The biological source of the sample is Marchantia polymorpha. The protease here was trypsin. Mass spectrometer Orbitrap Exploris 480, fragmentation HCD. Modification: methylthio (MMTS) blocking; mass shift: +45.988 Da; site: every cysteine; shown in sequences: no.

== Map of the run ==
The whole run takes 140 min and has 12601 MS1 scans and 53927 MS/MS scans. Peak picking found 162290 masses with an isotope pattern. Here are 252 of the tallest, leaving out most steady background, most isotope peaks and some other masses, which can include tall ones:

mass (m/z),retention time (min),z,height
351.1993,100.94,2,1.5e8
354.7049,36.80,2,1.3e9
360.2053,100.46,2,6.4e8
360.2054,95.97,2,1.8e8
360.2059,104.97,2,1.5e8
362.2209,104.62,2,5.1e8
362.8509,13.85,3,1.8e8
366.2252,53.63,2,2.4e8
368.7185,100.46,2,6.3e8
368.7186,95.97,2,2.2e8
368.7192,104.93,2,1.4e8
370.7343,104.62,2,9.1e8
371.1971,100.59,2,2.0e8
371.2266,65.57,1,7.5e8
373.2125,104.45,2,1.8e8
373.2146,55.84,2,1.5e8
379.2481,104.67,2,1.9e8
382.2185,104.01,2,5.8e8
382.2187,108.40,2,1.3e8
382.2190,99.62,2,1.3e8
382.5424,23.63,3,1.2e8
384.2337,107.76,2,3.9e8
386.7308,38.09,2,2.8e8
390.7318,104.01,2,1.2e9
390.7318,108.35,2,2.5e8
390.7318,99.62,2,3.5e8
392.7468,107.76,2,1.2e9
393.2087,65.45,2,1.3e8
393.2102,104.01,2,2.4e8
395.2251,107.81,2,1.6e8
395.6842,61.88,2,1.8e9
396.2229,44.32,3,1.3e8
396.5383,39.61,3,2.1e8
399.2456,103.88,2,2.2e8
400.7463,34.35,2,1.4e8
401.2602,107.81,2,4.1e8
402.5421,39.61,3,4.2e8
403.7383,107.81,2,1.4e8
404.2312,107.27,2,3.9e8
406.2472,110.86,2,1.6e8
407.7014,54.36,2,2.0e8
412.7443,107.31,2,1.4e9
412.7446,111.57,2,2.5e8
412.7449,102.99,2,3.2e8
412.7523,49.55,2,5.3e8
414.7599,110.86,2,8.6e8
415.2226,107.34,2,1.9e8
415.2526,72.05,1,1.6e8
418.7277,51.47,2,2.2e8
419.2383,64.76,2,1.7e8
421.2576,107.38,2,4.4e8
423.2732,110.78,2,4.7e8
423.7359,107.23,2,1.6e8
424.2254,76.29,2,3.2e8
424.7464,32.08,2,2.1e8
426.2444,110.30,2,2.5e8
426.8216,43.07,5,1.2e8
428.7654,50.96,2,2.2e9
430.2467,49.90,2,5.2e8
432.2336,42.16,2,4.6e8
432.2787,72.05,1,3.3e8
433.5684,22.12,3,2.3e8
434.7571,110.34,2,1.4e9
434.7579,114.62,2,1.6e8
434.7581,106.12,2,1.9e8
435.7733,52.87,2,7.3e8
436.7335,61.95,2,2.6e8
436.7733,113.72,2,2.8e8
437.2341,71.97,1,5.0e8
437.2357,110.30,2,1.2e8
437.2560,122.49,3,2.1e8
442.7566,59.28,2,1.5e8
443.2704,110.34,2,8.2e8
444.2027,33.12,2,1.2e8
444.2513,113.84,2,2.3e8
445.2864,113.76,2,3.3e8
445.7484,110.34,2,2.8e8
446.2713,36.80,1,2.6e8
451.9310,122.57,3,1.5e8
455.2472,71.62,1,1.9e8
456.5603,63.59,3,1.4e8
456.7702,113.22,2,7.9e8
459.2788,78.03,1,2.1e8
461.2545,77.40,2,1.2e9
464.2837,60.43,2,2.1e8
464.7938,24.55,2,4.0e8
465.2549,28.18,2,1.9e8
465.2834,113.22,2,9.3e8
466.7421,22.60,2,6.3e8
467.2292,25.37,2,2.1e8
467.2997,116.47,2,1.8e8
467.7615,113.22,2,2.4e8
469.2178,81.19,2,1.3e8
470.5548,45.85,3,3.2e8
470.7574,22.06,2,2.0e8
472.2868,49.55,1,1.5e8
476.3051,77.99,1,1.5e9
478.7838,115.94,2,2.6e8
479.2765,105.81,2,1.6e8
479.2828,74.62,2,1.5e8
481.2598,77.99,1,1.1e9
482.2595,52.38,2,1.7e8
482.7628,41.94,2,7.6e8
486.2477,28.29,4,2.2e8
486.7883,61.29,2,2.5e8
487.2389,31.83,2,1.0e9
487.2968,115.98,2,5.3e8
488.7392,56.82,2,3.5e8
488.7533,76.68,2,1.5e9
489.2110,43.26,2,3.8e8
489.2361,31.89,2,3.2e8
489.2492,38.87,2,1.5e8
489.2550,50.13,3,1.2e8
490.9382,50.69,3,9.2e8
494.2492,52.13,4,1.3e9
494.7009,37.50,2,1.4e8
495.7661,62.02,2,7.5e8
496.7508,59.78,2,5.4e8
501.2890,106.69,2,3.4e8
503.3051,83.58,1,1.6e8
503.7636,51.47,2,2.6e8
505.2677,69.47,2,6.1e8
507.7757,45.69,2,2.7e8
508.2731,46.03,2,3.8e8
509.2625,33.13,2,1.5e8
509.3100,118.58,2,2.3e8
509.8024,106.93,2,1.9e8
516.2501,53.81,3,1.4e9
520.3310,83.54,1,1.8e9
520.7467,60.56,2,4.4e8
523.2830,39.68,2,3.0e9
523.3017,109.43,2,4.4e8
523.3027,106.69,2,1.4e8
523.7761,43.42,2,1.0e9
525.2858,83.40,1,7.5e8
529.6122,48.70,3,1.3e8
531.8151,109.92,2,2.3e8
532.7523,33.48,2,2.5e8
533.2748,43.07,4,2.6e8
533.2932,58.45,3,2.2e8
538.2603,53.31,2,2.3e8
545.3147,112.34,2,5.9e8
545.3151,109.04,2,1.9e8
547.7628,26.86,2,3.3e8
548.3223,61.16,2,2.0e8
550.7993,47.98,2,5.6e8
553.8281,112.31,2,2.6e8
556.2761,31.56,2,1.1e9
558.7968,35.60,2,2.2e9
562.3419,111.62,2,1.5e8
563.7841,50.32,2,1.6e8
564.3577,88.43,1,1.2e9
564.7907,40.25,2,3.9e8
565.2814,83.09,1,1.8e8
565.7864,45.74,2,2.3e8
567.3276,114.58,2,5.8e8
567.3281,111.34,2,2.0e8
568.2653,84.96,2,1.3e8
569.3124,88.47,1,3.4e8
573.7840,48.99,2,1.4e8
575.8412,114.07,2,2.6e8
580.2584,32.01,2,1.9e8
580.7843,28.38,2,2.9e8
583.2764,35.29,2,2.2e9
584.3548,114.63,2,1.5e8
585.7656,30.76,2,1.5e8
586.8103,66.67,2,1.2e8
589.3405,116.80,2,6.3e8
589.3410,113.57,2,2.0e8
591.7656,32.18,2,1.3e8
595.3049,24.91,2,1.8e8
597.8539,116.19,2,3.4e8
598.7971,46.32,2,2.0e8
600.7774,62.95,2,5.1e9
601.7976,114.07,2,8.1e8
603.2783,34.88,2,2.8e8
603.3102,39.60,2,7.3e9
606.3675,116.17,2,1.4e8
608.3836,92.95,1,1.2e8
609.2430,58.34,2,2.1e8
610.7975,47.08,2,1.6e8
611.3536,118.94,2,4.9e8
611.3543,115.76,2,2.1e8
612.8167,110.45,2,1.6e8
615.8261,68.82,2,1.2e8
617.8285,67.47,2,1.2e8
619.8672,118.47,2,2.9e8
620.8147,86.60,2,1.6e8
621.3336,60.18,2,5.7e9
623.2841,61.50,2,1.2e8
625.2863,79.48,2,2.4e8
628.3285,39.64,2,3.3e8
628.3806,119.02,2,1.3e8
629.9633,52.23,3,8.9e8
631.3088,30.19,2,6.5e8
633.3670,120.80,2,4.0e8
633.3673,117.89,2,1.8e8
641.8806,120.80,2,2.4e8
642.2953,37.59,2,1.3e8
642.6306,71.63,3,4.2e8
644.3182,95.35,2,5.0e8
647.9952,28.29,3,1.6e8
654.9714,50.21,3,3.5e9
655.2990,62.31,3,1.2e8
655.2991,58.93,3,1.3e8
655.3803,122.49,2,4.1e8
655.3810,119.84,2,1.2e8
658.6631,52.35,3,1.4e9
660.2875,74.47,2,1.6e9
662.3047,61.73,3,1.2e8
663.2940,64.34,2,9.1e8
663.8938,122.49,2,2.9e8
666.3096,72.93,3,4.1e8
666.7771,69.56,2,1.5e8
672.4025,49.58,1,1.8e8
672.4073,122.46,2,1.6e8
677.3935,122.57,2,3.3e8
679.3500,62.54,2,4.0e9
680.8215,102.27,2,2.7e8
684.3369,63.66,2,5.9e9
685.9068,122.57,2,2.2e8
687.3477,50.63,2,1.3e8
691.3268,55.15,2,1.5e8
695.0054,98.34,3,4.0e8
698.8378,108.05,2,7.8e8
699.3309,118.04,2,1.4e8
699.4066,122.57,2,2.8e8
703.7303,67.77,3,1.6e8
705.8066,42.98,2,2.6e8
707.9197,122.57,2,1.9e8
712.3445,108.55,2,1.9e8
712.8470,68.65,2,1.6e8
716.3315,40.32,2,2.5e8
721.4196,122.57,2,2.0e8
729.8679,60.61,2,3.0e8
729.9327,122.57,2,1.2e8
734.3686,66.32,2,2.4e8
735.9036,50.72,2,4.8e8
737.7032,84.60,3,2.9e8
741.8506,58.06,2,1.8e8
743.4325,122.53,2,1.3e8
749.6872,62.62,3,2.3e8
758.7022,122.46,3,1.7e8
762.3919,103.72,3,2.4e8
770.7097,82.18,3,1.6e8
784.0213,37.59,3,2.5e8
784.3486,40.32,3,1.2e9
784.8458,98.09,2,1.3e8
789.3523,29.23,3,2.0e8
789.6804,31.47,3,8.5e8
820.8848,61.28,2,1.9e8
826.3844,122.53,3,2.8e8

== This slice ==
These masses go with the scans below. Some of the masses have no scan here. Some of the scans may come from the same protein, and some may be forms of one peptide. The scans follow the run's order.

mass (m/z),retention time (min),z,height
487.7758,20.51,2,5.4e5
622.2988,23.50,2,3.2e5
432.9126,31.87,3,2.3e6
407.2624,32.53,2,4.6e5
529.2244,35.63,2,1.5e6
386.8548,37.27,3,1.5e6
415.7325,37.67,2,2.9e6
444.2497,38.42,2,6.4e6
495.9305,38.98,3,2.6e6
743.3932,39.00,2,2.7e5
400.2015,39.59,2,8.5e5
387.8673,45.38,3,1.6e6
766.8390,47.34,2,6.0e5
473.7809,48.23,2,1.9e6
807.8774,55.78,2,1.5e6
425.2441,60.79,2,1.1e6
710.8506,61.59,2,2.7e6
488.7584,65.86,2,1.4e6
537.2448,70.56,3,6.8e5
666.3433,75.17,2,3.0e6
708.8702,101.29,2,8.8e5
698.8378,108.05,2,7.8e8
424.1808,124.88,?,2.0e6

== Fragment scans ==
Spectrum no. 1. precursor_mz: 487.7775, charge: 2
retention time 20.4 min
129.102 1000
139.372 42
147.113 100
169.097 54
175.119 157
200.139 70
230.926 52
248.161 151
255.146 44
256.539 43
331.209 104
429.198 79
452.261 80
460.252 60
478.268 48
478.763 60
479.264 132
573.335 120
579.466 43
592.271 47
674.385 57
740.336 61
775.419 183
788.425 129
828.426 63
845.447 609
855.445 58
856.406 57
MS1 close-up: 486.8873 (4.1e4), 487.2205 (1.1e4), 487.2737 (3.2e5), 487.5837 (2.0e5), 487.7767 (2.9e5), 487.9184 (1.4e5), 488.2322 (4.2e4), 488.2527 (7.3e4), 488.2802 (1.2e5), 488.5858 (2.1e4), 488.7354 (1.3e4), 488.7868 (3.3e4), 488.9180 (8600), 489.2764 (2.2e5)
Matched peaks: none made
Leading candidate: none found

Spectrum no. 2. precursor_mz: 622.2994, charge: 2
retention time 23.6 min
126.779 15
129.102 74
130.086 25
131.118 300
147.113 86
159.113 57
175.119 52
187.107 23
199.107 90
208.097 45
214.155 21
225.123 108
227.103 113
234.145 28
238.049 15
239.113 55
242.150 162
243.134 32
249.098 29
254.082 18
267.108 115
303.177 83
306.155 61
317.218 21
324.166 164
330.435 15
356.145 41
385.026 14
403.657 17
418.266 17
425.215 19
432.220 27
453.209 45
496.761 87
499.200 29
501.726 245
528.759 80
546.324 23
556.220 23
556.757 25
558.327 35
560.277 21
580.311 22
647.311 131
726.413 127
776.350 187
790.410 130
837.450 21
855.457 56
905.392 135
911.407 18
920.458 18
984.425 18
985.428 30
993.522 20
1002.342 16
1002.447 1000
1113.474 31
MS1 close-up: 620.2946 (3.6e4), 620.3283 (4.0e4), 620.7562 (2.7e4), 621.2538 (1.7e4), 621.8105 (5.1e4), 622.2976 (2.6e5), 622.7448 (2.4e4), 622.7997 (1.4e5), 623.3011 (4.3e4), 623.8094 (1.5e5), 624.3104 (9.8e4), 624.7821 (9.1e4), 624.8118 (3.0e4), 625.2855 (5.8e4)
Matched peaks:
  175.119 y_1
  303.177 y_2
  432.220 y_3
  560.277 y_4
  647.311 y_5
  776.350 y_6
  905.392 y_7
  1002.447 y_8
  501.726 y_8(2+)
  242.150 b_2
  985.428 y_8-NH3
  1113.474 y_9-NH3
  556.757 y_9-H2O(2+)
  225.123 b_2-NH3
  214.155 a_2
  199.107 int. PE-CO
  227.103 int. PE
  356.145 int. PEE
Leading candidate: LQPEESQEQR - firm
Protein: t-SNARE coiled-coil homology domain-containing protein (AXG93_3437s1120, A0A176W087)
Likely also present: SVHEPM(ox)QTGLK, 2+, precursor 621.81. Ions: y_1 147.113, b_2 187.107, y_3 317.218, b_3 324.166, y_4 418.266, b_4 453.209, y_5 546.324, y_7 790.410

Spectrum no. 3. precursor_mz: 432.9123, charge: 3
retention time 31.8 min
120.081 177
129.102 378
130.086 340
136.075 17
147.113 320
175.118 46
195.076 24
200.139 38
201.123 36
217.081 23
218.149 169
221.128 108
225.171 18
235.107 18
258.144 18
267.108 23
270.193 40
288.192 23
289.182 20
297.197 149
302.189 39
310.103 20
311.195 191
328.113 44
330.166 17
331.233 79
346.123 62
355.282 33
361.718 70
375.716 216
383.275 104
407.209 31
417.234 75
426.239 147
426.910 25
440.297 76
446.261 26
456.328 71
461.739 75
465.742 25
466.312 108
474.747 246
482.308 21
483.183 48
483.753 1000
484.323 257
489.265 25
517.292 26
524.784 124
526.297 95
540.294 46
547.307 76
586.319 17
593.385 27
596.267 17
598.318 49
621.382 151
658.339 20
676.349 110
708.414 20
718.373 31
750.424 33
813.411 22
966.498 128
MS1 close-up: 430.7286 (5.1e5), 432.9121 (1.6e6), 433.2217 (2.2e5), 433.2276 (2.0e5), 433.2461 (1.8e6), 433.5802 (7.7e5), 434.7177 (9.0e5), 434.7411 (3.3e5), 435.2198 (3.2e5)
Matched peaks:
  147.113 y_1
  218.149 y_2
  331.233 y_3
  446.261 y_4
  547.307 y_5
  676.349 y_6
  813.411 y_7
  407.209 y_7(2+)
  270.193 b_2
  383.275 b_3
  484.323 b_4
  621.382 b_5
  311.195 b_5(2+)
  750.424 b_6
  375.716 b_6(2+)
  426.239 b_7(2+)
  966.498 b_8
  483.753 b_8(2+)
  540.294 b_9(2+)
  129.102 y_1-H2O
  130.086 y_1-NH3
  200.139 y_2-H2O
  201.123 y_2-NH3
  658.339 y_6-H2O
  330.166 y_6-NH3(2+)
  466.312 b_4-H2O
  302.189 b_5-H2O(2+)
  417.234 b_7-H2O(2+)
  474.747 b_8-H2O(2+)
  355.282 a_3
  456.328 a_4
  593.385 a_5
  426.910 p-H2O(3+)
  217.081 int. TD
  267.108 int. HE
  328.113 int. ETD-H2O
  346.123 int. ETD
  483.183 int. HETD
Leading candidate: RLLTHETDIAK - firm
Protein: Protein ROOT HAIR DEFECTIVE 3 homolog (Mp_1g14480, A0AAF6AQ49)

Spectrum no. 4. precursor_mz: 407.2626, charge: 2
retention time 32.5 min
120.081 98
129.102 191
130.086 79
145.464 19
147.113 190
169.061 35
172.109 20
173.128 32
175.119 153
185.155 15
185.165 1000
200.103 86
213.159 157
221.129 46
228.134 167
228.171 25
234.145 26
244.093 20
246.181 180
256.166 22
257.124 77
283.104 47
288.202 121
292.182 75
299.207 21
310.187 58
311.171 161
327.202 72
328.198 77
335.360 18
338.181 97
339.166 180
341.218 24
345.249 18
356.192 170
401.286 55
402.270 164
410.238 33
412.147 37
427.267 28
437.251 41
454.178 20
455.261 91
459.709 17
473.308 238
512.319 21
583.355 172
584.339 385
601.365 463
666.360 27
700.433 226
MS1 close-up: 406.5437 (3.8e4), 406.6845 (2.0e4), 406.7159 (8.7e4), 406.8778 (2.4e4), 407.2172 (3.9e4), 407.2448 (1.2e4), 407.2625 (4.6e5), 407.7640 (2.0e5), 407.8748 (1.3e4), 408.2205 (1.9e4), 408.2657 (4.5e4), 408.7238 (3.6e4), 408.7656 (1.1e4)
Matched peaks:
  147.113 y_1
  246.181 y_2
  345.249 y_3
  402.270 y_4
  473.308 y_5
  601.365 y_6
  700.433 y_7
  213.159 b_2
  341.218 b_3
  129.102 y_1-H2O
  130.086 y_1-NH3
  228.171 y_2-H2O
  584.339 y_6-NH3
  185.165 a_2
  172.109 int. QA-CO
  200.103 int. QA
  228.134 int. VQ
  256.166 int. GVV
  257.124 int. QAG
  327.202 int. AGVV
  356.192 int. VQAG
Leading candidate: LVQAGVVK - firm
Protein: SUI1 domain-containing protein (AXG93_1112s1050, A0A176WAM0)

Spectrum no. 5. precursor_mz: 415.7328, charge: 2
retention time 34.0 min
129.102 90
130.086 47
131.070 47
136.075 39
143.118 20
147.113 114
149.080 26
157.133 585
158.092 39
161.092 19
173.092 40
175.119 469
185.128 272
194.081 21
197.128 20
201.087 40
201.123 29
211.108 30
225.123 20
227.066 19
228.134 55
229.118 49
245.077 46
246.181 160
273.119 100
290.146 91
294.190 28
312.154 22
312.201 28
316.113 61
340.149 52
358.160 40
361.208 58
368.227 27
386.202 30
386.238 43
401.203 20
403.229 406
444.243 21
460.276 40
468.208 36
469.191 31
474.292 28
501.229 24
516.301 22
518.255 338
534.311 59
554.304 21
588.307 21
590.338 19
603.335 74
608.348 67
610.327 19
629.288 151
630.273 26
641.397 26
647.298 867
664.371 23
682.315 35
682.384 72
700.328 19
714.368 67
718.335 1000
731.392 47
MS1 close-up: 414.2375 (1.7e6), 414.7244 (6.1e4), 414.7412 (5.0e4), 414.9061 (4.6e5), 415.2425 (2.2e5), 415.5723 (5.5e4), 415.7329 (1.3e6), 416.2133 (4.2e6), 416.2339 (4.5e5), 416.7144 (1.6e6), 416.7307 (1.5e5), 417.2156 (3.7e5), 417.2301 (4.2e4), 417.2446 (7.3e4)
Matched peaks:
  147.113 y_1
  246.181 y_2
  361.208 y_3
  474.292 y_4
  603.335 y_5
  731.392 y_6
  228.134 b_2
  129.102 y_1-H2O
  130.086 y_1-NH3
  714.368 y_6-NH3
  211.108 b_2-NH3
  340.149 b_3-NH3
Leading candidate: VQEIDVK - good
Protein: Sacsin/Nov domain-containing protein (AXG93_2752s1060, A0A176VUX3)
Likely also present: LAEDIDR, 2+, precursor 416.21. Ions: y_1 175.119, b_2 185.128, y_2 290.146, y_3 403.229, y_4 518.255, y_5 647.298, y_6 718.335

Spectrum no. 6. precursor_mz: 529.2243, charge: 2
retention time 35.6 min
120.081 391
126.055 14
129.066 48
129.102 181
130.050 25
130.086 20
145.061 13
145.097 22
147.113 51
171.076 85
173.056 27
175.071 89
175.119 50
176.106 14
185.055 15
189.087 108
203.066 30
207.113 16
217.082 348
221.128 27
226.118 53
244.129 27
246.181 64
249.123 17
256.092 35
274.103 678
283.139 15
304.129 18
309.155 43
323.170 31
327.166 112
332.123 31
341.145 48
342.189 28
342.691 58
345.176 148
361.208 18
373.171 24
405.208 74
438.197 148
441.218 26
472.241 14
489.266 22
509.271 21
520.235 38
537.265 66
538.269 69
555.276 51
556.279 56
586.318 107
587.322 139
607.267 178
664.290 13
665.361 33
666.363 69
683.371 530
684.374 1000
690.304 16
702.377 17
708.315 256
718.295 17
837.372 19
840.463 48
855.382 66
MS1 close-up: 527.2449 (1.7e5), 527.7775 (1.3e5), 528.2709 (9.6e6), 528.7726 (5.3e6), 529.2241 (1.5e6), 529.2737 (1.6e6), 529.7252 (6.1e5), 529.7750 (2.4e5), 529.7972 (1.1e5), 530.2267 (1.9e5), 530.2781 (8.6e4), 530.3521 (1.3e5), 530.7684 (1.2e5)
Matched peaks:
  175.119 y_1
  405.208 y_3
  520.235 y_4
  607.267 y_5
  708.315 y_6
  855.382 y_7
  203.066 b_2
  690.304 y_6-H2O
  837.372 y_7-H2O
  185.055 b_2-H2O
  332.123 b_3-H2O
  175.071 a_2
  120.081 F immonium
Leading candidate: DSFTSDTER - firm
Protein: ABC transporter domain-containing protein (AXG93_1200s1780, A0A176WM44)
Likely also present: TDGVPPQDVK, 2+, precursor 528.27. Ions: y_1 147.113, b_2 217.082, y_2 246.181, b_3 274.103, y_3 361.208, b_4 373.171, y_4 489.266, y_5 586.318, y_6 683.371

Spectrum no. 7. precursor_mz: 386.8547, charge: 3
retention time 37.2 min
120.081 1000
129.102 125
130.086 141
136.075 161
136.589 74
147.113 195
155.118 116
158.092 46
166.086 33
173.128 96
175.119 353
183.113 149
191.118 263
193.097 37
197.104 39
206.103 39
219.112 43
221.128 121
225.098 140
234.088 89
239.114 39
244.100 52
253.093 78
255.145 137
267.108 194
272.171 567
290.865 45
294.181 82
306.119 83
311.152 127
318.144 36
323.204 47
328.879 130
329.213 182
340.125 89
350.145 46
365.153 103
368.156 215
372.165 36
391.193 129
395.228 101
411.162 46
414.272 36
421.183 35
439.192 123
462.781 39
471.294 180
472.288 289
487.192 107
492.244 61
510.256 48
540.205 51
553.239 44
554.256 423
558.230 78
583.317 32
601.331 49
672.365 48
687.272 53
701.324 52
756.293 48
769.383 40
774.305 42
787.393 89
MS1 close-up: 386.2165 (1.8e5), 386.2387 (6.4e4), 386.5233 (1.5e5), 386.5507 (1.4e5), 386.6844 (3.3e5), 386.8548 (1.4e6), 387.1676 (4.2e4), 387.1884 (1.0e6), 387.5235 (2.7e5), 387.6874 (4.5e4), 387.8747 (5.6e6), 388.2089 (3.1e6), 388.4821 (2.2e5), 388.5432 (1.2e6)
Matched peaks:
  175.119 y_1
  272.171 y_2
  136.589 y_2(2+)
  472.288 y_4
  601.331 y_5
  672.365 y_6
  787.393 y_7
  372.165 b_3
  487.192 b_4
  244.100 b_4(2+)
  558.230 b_5
  687.272 b_6
  774.305 b_7
  158.092 y_1-NH3
  255.145 y_2-NH3
  583.317 y_5-H2O
  769.383 y_7-H2O
  756.293 b_7-H2O
  197.104 int. SH-CO
  225.098 int. SH
  253.093 int. HD
  340.125 int. SHD
  411.162 int. SHDA
  120.081 F immonium
Leading candidate: FSHDAESLPR - firm
Protein: Protein ROOT HAIR DEFECTIVE 3 homolog (Mp_1g14480, A0AAF6AQ49)

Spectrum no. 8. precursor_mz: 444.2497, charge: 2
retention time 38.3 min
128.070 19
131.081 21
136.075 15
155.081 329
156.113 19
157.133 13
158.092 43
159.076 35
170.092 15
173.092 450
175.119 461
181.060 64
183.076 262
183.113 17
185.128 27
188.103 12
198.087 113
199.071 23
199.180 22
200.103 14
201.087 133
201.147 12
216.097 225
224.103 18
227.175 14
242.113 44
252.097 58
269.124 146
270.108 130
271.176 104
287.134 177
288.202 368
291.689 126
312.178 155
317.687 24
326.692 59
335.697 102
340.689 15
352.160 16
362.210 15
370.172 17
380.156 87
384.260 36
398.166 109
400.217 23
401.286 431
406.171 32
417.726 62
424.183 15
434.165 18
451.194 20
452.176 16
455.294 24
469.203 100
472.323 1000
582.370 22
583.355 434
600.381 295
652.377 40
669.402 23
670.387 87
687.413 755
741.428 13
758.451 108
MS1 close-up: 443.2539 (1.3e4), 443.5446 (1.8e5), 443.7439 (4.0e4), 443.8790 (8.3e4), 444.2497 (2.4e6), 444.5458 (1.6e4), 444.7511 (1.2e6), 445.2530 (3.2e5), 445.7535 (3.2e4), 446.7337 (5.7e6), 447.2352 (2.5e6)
Matched peaks:
  175.119 y_1
  288.202 y_2
  401.286 y_3
  472.323 y_4
  600.381 y_5
  687.413 y_6
  758.451 y_7
  201.087 b_2
  158.092 y_1-NH3
  271.176 y_2-NH3
  384.260 y_3-NH3
  455.294 y_4-NH3
  583.355 y_5-NH3
  669.402 y_6-H2O
  670.387 y_6-NH3
  335.697 y_6-NH3(2+)
  741.428 y_7-NH3
  183.076 b_2-H2O
  270.108 b_3-H2O
  398.166 b_4-H2O
  469.203 b_5-H2O
  173.092 a_2
  131.081 int. AS-CO
  157.133 int. AL-CO
  159.076 int. AS
  185.128 int. AL
  188.103 int. SQ-CO
  198.087 int. SQ-H2O
  199.180 int. LL-CO
  200.103 int. QA
  216.097 int. SQ
  227.175 int. LL
  269.124 int. ASQ-H2O
  287.134 int. ASQ
  400.217 int. SQAL
Leading candidate: EASQALLR - firm
Protein: Protein ROOT HAIR DEFECTIVE 3 homolog (Mp_1g14480, A0AAF6AQ49)

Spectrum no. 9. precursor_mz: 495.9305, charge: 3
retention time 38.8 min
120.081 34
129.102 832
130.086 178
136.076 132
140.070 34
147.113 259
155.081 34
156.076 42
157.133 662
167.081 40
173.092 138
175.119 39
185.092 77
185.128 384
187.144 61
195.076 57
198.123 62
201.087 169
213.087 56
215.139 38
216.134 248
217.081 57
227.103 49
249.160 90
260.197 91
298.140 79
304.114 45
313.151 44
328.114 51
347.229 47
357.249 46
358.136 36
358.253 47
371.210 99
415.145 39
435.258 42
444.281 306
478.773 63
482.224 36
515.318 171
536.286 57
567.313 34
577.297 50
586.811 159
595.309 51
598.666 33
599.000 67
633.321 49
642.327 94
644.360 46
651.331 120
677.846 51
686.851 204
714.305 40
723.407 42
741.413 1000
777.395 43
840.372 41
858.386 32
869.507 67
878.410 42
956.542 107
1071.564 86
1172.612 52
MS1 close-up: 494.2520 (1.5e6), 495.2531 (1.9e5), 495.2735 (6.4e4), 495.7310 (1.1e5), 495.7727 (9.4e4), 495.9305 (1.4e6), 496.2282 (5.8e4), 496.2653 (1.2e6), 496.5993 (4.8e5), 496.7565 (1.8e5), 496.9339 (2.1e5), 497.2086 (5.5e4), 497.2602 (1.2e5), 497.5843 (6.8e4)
Matched peaks:
  147.113 y_1
  260.197 y_2
  347.229 y_3
  444.281 y_4
  515.318 y_5
  644.360 y_6
  741.413 y_7
  371.210 y_7(2+)
  869.507 y_8
  435.258 y_8(2+)
  956.542 y_9
  478.773 y_9(2+)
  1071.564 y_10
  536.286 y_10(2+)
  1172.612 y_11
  586.811 y_11(2+)
  651.331 y_12(2+)
  686.851 y_13(2+)
  185.128 b_2
  129.102 y_1-H2O
  130.086 y_1-NH3
  249.160 y_5-H2O(2+)
  723.407 y_7-H2O
  642.327 y_12-H2O(2+)
  677.846 y_13-H2O(2+)
  157.133 a_2
  167.081 int. PS-H2O
  173.092 int. AE-CO
  185.092 int. PS
  198.123 int. SK-H2O
  201.087 int. AE
  216.134 int. SK
  217.081 int. TD
  227.103 int. PE
  298.140 int. PEA
  304.114 int. TDS
  482.224 int. PEAPS
  595.309 int. PEAPSI
Leading candidate: LAETDSKPEAPSIK - firm
Protein: Uncharacterized protein (AXG93_2997s1090, A0A176VSB4)

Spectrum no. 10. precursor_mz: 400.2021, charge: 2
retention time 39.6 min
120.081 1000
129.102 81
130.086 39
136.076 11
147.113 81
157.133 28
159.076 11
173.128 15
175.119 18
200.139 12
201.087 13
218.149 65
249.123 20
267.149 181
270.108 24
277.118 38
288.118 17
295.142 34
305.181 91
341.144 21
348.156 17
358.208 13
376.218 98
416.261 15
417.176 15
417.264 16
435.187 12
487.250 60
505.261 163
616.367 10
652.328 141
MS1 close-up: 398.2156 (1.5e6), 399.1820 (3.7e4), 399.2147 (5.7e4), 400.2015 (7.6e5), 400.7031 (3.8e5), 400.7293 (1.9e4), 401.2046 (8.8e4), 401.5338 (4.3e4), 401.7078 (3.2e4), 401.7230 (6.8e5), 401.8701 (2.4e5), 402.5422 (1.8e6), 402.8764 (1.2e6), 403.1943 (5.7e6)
Matched peaks:
  147.113 y_1
  218.149 y_2
  305.181 y_3
  376.218 y_4
  505.261 y_5
  652.328 y_6
  295.142 b_2
  129.102 y_1-H2O
  130.086 y_1-NH3
  200.139 y_2-H2O
  358.208 y_4-H2O
  487.250 y_5-H2O
  267.149 a_2
  159.076 int. AS
  201.087 int. EA
  249.123 int. FE-CO
  270.108 int. EAS-H2O
  277.118 int. FE
  288.118 int. EAS
  348.156 int. FEA
  435.187 int. FEAS
  120.081 F immonium
Leading candidate: FFEASAK - firm
Protein: a variant or close relative of Uncharacterized protein (AXG93_2997s1090, A0A176VSB4)

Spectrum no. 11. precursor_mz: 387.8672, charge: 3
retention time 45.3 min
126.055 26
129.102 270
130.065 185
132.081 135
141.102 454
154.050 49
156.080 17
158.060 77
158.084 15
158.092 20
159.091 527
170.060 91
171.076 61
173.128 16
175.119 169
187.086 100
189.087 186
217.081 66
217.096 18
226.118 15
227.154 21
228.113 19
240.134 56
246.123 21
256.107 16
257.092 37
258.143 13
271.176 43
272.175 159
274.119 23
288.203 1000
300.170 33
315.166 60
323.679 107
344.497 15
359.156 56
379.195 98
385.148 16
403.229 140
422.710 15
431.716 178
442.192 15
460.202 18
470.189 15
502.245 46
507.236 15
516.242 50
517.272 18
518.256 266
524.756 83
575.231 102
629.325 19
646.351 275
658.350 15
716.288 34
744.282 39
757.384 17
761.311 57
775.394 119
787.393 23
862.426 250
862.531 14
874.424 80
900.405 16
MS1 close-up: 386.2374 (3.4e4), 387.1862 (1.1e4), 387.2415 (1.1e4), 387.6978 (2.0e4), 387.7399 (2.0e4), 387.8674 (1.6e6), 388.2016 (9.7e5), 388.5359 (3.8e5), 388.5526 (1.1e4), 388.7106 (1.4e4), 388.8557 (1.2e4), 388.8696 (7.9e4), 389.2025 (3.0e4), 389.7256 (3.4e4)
Matched peaks:
  175.119 y_1
  288.203 y_2
  403.229 y_3
  518.256 y_4
  646.351 y_5
  323.679 y_5(2+)
  775.394 y_6
  862.426 y_7
  431.716 y_7(2+)
  524.756 y_8(2+)
  300.170 b_2
  516.242 b_4
  158.092 y_1-NH3
  271.176 y_2-NH3
  629.325 y_5-NH3
  315.166 y_5-NH3(2+)
  757.384 y_6-H2O
  379.195 y_6-H2O(2+)
  422.710 y_7-H2O(2+)
  272.175 a_2
  189.087 int. SE-CO
  217.081 int. SE
  240.134 int. EK-H2O
  246.123 int. WS-CO
  256.107 int. WS-H2O
  258.143 int. EK
  274.119 int. WS
  359.156 int. KDD
  460.202 int. SEKD
  159.091 W immonium
Leading candidate: LWSEKDDIR - firm
Protein: Protein ROOT HAIR DEFECTIVE 3 homolog (Mp_1g14480, A0AAF6AQ49)

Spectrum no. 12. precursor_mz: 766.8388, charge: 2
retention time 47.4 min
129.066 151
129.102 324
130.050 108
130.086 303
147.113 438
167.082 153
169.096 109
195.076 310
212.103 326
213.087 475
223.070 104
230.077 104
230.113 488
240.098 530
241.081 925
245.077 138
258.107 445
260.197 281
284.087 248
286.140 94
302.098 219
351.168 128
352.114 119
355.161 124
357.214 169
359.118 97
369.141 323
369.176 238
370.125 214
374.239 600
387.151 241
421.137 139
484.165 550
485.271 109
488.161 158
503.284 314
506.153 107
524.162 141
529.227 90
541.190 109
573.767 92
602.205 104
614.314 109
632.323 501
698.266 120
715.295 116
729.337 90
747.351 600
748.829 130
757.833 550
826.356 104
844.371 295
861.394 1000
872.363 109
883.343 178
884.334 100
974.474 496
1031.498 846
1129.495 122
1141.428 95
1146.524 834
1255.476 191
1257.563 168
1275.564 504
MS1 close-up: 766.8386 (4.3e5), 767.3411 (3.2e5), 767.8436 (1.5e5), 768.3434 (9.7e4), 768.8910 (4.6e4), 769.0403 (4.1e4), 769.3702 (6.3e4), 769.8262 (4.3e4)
Matched peaks:
  147.113 y_1
  260.197 y_2
  374.239 y_3
  503.284 y_4
  632.323 y_5
  747.351 y_6
  861.394 y_7
  974.474 y_8
  1031.498 y_9
  1146.524 y_10
  573.767 y_10(2+)
  1275.564 y_11
  258.107 b_2
  387.151 b_3
  129.102 y_1-H2O
  130.086 y_1-NH3
  357.214 y_3-NH3
  485.271 y_4-H2O
  614.314 y_5-H2O
  729.337 y_6-H2O
  844.371 y_7-NH3
  1129.495 y_10-NH3
  1257.563 y_11-H2O
  240.098 b_2-H2O
  241.081 b_2-NH3
  369.141 b_3-H2O
  370.125 b_3-NH3
  484.165 b_4-H2O
  541.190 b_5-H2O
  883.343 b_8-H2O
  1141.428 b_10-H2O
  1255.476 b_11-H2O
  230.113 a_2
  757.833 p-H2O(2+)
  230.077 int. ND
  245.077 int. EN(deam)
  284.087 int. EN(deam)G-H2O
  286.140 int. N(deam)GL
  302.098 int. EN(deam)G
  359.118 int. NDE
  488.161 int. NDEE
Leading candidate: QEEN(deam)GLNDEENLK - firm
Protein: ABC transporter domain-containing protein (AXG93_1200s1780, A0A176WM44)

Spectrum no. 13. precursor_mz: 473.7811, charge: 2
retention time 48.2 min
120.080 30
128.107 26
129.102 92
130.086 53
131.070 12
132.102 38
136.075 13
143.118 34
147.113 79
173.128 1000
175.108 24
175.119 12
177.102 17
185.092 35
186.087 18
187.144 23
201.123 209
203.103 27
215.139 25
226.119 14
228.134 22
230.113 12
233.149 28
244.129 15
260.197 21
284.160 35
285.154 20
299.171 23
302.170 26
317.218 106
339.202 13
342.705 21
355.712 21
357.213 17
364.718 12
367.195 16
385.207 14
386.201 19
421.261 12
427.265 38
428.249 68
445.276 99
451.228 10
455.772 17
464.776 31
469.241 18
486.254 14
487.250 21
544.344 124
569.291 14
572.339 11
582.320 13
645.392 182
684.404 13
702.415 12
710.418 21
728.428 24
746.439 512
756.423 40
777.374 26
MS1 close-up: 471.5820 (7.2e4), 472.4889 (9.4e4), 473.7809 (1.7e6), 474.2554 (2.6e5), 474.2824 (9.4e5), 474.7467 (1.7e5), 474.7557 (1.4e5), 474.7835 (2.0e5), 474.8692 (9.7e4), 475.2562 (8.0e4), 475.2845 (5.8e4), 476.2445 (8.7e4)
Matched peaks:
  147.113 y_1
  260.197 y_2
  317.218 y_3
  445.276 y_4
  544.344 y_5
  645.392 y_6
  746.439 y_7
  201.123 b_2
  302.170 b_3
  129.102 y_1-H2O
  130.086 y_1-NH3
  427.265 y_4-H2O
  428.249 y_4-NH3
  728.428 y_7-H2O
  364.718 y_7-H2O(2+)
  421.261 y_8-H2O(2+)
  284.160 b_3-H2O
  385.207 b_4-H2O
  173.128 a_2
  464.776 p-H2O(2+)
  175.108 int. TT-CO
  185.092 int. TT-H2O
  186.087 int. QG
  187.144 int. LT-CO
  203.103 int. TT
  215.139 int. LT
  228.134 int. VQ
  285.154 int. VQG
  299.171 int. QGL
  386.201 int. TVQG
Leading candidate: SLTTVQGLK - firm
Protein: SUI1 domain-containing protein (AXG93_1112s1050, A0A176WAM0)

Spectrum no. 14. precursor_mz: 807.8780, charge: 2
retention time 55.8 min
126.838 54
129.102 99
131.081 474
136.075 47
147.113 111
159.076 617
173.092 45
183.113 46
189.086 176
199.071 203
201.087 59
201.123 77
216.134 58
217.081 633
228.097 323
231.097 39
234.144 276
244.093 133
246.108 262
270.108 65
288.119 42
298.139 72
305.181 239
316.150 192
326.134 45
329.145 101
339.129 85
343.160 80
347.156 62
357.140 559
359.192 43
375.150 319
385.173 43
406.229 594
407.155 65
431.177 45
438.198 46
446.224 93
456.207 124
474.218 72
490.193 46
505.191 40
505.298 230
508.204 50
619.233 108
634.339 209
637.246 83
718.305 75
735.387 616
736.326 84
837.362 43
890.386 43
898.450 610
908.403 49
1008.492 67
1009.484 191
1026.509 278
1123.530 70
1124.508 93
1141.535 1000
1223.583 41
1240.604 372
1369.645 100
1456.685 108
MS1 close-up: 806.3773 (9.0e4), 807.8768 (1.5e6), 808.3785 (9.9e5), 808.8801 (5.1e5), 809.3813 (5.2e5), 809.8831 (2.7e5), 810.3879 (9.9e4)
Matched peaks:
  147.113 y_1
  234.144 y_2
  305.181 y_3
  406.229 y_4
  505.298 y_5
  634.339 y_6
  735.387 y_7
  898.450 y_8
  1026.509 y_9
  1141.535 y_10
  1240.604 y_11
  1369.645 y_12
  1456.685 y_13
  159.076 b_2
  246.108 b_3
  375.150 b_4
  474.218 b_5
  129.102 y_1-H2O
  216.134 y_2-H2O
  359.192 y_7-H2O(2+)
  1008.492 y_9-H2O
  1009.484 y_9-NH3
  1123.530 y_10-H2O
  1124.508 y_10-NH3
  1223.583 y_11-NH3
  228.097 b_3-H2O
  357.140 b_4-H2O
  456.207 b_5-H2O
  131.081 a_2
  347.156 a_4
  446.224 a_5
  173.092 int. TA
  183.113 int. VT-H2O
  189.086 int. SE-CO
  199.071 int. SE-H2O
  201.123 int. VT
  217.081 int. SE
  231.097 int. TE
  244.093 int. DQ
  270.108 int. ASE-H2O
  288.119 int. ASE
  298.139 int. SEV-H2O
  316.150 int. SEV
  343.160 int. VDQ
  407.155 int. DQY
  431.177 int. SEVD
  508.204 int. DQYT
  136.075 Y immonium
Leading candidate: SASEVDQYTEVTASK - firm
Protein: t-SNARE coiled-coil homology domain-containing protein (AXG93_3437s1120, A0A176W087)

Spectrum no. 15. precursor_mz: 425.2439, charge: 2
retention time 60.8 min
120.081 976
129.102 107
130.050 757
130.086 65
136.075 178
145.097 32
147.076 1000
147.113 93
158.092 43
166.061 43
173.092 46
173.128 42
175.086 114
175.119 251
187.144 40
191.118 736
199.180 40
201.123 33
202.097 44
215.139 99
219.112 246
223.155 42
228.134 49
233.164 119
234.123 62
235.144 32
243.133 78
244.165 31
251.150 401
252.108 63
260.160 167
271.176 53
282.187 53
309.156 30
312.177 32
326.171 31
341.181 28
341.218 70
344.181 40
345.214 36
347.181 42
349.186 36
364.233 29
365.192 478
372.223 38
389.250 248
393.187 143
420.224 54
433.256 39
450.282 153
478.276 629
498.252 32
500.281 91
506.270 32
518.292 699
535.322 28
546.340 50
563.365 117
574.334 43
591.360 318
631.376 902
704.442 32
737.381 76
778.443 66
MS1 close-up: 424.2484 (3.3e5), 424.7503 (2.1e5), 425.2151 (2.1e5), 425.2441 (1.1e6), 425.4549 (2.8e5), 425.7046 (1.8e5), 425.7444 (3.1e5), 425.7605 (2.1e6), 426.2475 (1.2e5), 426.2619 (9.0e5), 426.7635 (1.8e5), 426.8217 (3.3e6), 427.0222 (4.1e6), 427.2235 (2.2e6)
Matched peaks:
  175.119 y_1
  389.250 y_3
  518.292 y_4
  631.376 y_5
  778.443 y_6
  219.112 b_2
  158.092 y_1-NH3
  271.176 y_2-NH3
  372.223 y_3-NH3
  500.281 y_4-H2O
  191.118 a_2
  187.144 int. TI-CO
  215.139 int. TI
  243.133 int. IE
  326.171 int. IET-H2O
  344.181 int. IET
  120.081 F immonium
Leading candidate: AFIETIR - good
Protein: Sacsin/Nov domain-containing protein (AXG93_2752s1060, A0A176VUX3)

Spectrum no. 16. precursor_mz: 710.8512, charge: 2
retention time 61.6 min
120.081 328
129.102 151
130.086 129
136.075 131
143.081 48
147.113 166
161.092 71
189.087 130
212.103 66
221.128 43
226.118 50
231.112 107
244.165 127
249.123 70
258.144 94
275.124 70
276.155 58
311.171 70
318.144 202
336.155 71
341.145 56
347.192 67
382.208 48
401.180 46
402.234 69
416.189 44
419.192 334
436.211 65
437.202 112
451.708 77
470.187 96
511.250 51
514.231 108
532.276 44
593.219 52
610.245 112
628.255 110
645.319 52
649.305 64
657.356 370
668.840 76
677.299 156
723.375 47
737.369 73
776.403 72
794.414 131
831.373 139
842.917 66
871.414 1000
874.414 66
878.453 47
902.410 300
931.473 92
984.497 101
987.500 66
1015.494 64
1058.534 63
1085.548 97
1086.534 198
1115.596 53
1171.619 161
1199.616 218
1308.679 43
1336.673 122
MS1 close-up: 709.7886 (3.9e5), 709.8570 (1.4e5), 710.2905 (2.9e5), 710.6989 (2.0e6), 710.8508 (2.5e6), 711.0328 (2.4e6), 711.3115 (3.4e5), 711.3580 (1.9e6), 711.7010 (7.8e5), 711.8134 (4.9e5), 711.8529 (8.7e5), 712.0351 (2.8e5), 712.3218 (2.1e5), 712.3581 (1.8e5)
Matched peaks:
  147.113 y_1
  244.165 y_2
  402.234 y_4
  645.319 y_6
  871.414 y_8
  436.211 y_8(2+)
  984.497 y_9
  1085.548 y_10
  189.087 b_2
  336.155 b_3
  437.202 b_4
  129.102 y_1-H2O
  130.086 y_1-NH3
  318.144 b_3-H2O
  419.192 b_4-H2O
  532.276 b_5-H2O
  161.092 a_2
  221.128 int. FT-CO
  231.112 int. FT-H2O
  249.123 int. FT
  341.145 int. PEN
  470.187 int. PENE
  628.255 int. PENESA
  120.081 F immonium
Leading candidate: TSFTIPENESAPK - firm
Protein: ABC transporter domain-containing protein (AXG93_1200s1780, A0A176WM44)
Likely also present: RDQNYPGAIAIHHPNVAEK, 3+, precursor 710.70. Ions: y_2 276.155, y_3 347.192, y_6 657.356, b_5 677.299, y_7 794.414, b_7 831.373, b_8 902.410, y_8 931.473, b_9 1015.494, b_10 1086.534, y_10 1115.596, b_11 1199.616, b_12 1336.673

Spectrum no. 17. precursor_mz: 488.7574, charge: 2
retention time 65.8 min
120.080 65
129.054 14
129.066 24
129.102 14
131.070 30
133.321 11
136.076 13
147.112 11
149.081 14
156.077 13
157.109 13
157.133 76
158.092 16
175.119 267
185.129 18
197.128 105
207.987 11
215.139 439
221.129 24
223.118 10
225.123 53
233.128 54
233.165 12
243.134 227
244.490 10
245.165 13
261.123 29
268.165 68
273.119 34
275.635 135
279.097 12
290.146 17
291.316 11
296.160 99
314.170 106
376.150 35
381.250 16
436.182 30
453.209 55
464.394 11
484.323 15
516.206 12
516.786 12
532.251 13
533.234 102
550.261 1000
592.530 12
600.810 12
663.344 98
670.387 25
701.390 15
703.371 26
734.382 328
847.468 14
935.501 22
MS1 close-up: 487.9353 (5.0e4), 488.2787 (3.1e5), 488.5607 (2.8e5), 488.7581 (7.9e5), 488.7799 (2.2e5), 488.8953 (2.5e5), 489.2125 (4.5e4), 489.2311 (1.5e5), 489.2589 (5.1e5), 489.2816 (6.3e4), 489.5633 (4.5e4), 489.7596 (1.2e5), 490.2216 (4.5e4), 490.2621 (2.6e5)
Matched peaks:
  175.119 y_1
  290.146 y_2
  453.209 y_3
  550.261 y_4
  275.635 y_4(2+)
  663.344 y_5
  734.382 y_6
  847.468 y_7
  243.134 b_2
  314.170 b_3
  157.109 y_1-H2O
  158.092 y_1-NH3
  273.119 y_2-NH3
  436.182 y_3-NH3
  532.251 y_4-H2O
  533.234 y_4-NH3
  225.123 b_2-H2O
  296.160 b_3-H2O
  215.139 a_2
  157.133 int. LA-CO
  185.129 int. LA
  233.128 int. PY-CO
  261.123 int. PY
  279.097 int. YD
  376.150 int. PYD
  136.076 Y immonium
Leading candidate: ELAIPYDR - firm
Protein: ABC transporter domain-containing protein (AXG93_1200s1780, A0A176WM44)

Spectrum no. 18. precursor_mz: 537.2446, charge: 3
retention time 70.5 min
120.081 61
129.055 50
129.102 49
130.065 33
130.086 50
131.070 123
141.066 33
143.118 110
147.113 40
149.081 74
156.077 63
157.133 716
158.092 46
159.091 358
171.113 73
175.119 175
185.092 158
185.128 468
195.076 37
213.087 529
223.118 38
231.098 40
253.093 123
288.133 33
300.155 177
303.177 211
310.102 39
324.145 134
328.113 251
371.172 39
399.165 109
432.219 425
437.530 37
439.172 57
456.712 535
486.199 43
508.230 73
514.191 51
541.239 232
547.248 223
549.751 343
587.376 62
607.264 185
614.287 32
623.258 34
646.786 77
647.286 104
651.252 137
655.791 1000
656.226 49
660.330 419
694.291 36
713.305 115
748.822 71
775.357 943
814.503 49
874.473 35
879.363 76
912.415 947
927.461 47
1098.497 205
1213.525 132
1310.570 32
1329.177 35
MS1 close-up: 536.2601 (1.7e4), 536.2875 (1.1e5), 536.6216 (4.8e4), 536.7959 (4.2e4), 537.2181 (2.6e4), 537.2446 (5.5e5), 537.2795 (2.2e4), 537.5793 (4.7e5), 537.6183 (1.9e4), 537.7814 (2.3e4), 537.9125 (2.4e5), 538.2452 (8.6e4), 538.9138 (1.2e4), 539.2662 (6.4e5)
Matched peaks:
  175.119 y_1
  303.177 y_3
  432.219 y_4
  547.248 y_5
  660.330 y_6
  775.357 y_7
  912.415 y_8
  456.712 y_8(2+)
  1098.497 y_9
  549.751 y_9(2+)
  1213.525 y_10
  607.264 y_10(2+)
  1310.570 y_11
  655.791 y_11(2+)
  437.530 y_11(3+)
  713.305 y_12(2+)
  748.822 y_13(2+)
  185.128 b_2
  300.155 b_3
  158.092 y_1-NH3
  541.239 y_9-NH3(2+)
  646.786 y_11-H2O(2+)
  157.133 a_2
  185.092 int. DP-CO
  213.087 int. DP
  253.093 int. HD
  324.145 int. WH
  328.113 int. DPD
  399.165 int. PDW
  439.172 int. DWH
  514.191 int. DPDW
  651.252 int. PDWHD
  159.091 W immonium
  647.286 y_11-H2O(2+) iso1
Leading candidate: LADPDWHDLDEGAR - firm
Protein: Protein ROOT HAIR DEFECTIVE 3 homolog (Mp_1g14480, A0AAF6AQ49)

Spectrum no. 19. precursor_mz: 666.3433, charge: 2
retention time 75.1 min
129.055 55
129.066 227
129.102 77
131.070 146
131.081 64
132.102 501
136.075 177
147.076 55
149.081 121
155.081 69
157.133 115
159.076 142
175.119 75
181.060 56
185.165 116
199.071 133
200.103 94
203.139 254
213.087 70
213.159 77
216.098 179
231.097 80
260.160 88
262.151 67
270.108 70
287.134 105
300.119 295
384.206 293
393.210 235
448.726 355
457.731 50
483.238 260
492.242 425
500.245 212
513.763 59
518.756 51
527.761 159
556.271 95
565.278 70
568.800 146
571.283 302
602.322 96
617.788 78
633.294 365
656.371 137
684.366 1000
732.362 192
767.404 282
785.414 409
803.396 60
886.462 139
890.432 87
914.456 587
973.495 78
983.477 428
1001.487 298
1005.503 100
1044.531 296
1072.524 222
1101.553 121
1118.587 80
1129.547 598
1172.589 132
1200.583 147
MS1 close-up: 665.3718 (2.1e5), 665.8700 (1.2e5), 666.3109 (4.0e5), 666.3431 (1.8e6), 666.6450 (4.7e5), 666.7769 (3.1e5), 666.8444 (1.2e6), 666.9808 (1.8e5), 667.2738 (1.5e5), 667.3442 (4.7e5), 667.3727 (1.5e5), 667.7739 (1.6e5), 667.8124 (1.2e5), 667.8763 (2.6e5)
Matched peaks:
  132.102 y_1
  203.139 y_2
  260.160 y_3
  500.245 b_4
  571.283 b_5
  684.366 b_6
  785.414 b_7
  393.210 b_7(2+)
  914.456 b_8
  457.731 b_8(2+)
  1001.487 b_9
  1072.524 b_10
  1129.547 b_11
  565.278 b_11(2+)
  1200.583 b_12
  767.404 b_7-H2O
  384.206 b_7-H2O(2+)
  448.726 b_8-H2O(2+)
  983.477 b_9-H2O
  492.242 b_9-H2O(2+)
  527.761 b_10-H2O(2+)
  556.271 b_11-H2O(2+)
  656.371 a_6
  886.462 a_8
  973.495 a_9
  1044.531 a_10
  1101.553 a_11
  1172.589 a_12
  129.066 int. AG
  131.081 int. SA-CO
  159.076 int. SA
  200.103 int. AGA
  213.087 int. TE-H2O
  216.098 int. SAG
  231.097 int. TE
  287.134 int. SAGA
Leading candidate: RVEDALTESAGAL - firm
Protein: Protein ROOT HAIR DEFECTIVE 3 homolog (Mp_1g14480, A0AAF6AQ49)

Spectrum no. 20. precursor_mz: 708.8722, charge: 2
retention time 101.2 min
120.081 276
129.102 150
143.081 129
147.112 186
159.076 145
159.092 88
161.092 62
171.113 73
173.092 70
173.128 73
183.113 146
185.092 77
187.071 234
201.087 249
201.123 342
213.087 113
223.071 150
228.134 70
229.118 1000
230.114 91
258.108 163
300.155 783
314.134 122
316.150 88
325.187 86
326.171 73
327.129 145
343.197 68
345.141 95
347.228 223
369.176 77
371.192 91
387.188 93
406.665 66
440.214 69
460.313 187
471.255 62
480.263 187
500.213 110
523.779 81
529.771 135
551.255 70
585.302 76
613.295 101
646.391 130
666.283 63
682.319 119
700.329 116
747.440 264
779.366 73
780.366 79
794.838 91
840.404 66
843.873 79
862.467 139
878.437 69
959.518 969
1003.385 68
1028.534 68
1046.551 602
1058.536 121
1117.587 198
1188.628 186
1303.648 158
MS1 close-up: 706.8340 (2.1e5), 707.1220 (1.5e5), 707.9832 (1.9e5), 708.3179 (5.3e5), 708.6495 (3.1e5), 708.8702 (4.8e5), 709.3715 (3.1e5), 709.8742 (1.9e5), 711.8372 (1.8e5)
Matched peaks:
  147.112 y_1
  347.228 y_3
  460.313 y_4
  646.391 y_5
  747.440 y_6
  862.467 y_7
  959.518 y_8
  480.263 y_8(2+)
  1046.551 y_9
  523.779 y_9(2+)
  1117.587 y_10
  1188.628 y_11
  1303.648 y_12
  229.118 b_2
  300.155 b_3
  371.192 b_4
  129.102 y_1-H2O
  471.255 y_8-H2O(2+)
  1028.534 y_9-H2O
  440.214 b_5-H2O
  201.123 a_2
  343.197 a_4
  143.081 int. AA
  159.076 int. AS
  185.092 int. SP
  187.071 int. DA
  213.087 int. PD
  230.114 int. AAS
  258.108 int. DAA
  314.134 int. PDT
  345.141 int. DAAS
  500.213 int. PDTW
  613.295 int. PDTWL
  700.329 int. PDTWLS
  159.092 W immonium
Leading candidate: LDAASPDTWLSLK - firm
Protein: Protein ROOT HAIR DEFECTIVE 3 homolog (Mp_1g14480, A0AAF6AQ49)

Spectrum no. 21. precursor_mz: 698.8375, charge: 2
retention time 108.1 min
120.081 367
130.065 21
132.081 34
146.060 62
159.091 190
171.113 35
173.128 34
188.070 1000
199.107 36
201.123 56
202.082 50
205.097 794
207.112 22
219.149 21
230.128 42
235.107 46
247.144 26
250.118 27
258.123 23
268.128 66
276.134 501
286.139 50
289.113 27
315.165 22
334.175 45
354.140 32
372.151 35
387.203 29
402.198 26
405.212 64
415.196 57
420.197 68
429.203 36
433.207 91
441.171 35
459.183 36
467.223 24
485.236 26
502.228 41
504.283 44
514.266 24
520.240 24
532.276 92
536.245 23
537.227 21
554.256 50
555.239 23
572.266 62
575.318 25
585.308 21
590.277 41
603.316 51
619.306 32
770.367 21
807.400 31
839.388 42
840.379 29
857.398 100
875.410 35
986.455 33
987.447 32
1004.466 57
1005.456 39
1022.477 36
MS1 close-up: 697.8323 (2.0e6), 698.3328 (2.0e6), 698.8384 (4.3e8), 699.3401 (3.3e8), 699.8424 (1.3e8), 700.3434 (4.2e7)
Matched peaks: none made
Leading candidate: none found

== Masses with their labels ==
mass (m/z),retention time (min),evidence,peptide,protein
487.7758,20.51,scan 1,unassigned,-
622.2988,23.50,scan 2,LQPEESQEQR,t-SNARE coiled-coil homology domain-containing protein (A0A176W087)
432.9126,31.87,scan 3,RLLTHETDIAK,Protein ROOT HAIR DEFECTIVE 3 homolog (A0AAF6AQ49)
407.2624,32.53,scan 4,LVQAGVVK,SUI1 domain-containing protein (A0A176WAM0)
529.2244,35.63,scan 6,DSFTSDTER,ABC transporter domain-containing protein (A0A176WM44)
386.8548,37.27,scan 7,FSHDAESLPR,Protein ROOT HAIR DEFECTIVE 3 homolog (A0AAF6AQ49)
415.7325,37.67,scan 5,VQEIDVK,Sacsin/Nov domain-containing protein (A0A176VUX3)
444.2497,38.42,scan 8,EASQALLR,Protein ROOT HAIR DEFECTIVE 3 homolog (A0AAF6AQ49)
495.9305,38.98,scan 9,LAETDSKPEAPSIK,Uncharacterized protein (A0A176VSB4)
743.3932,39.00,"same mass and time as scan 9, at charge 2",LAETDSKPEAPSIK,Uncharacterized protein (A0A176VSB4)
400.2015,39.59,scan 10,FFEASAK,a variant or close relative of Uncharacterized protein (A0A176VSB4)
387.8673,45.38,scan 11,LWSEKDDIR,Protein ROOT HAIR DEFECTIVE 3 homolog (A0AAF6AQ49)
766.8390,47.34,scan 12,QEEN(deam)GLNDEENLK,ABC transporter domain-containing protein (A0A176WM44)
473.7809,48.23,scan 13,SLTTVQGLK,SUI1 domain-containing protein (A0A176WAM0)
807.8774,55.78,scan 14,SASEVDQYTEVTASK,t-SNARE coiled-coil homology domain-containing protein (A0A176W087)
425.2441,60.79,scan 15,AFIETIR,Sacsin/Nov domain-containing protein (A0A176VUX3)
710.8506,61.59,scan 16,TSFTIPENESAPK,ABC transporter domain-containing protein (A0A176WM44)
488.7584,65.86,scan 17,ELAIPYDR,ABC transporter domain-containing protein (A0A176WM44)
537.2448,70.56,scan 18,LADPDWHDLDEGAR,Protein ROOT HAIR DEFECTIVE 3 homolog (A0AAF6AQ49)
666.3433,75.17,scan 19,RVEDALTESAGAL,Protein ROOT HAIR DEFECTIVE 3 homolog (A0AAF6AQ49)
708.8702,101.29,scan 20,LDAASPDTWLSLK,Protein ROOT HAIR DEFECTIVE 3 homolog (A0AAF6AQ49)
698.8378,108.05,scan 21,unassigned,-
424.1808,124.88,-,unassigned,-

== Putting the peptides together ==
- Scans 2 and 14: 2 peptides of t-SNARE coiled-coil homology domain-containing protein (AXG93_3437s1120, A0A176W087). These scans cover residues 82-96 and 148-157 of its 272 residues.
- Scans 3, 7, 8, 11, 18, 19 and 20: 7 peptides of Protein ROOT HAIR DEFECTIVE 3 homolog (Mp_1g14480, A0AAF6AQ49). These scans cover residues 327-340, 489-525, 564-571 and 580-598 of its 858 residues.
- Scans 4 and 13: 2 peptides of SUI1 domain-containing protein (AXG93_1112s1050, A0A176WAM0). These scans cover residues 121-129 and 224-231 of its 240 residues.
- Scans 5 and 15: 2 peptides of Sacsin/Nov domain-containing protein (AXG93_2752s1060, A0A176VUX3). These scans cover residues 7-13 and 623-629 of its 1305 residues.
- Scans 6, 12, 16 and 17: 4 peptides of ABC transporter domain-containing protein (AXG93_1200s1780, A0A176WM44). These scans cover residues 56-68, 510-517, 860-872 and 896-904 of its 1566 residues.
- Scans 9 and 10: 2 peptides of Uncharacterized protein (AXG93_2997s1090, A0A176VSB4) or of its close relatives.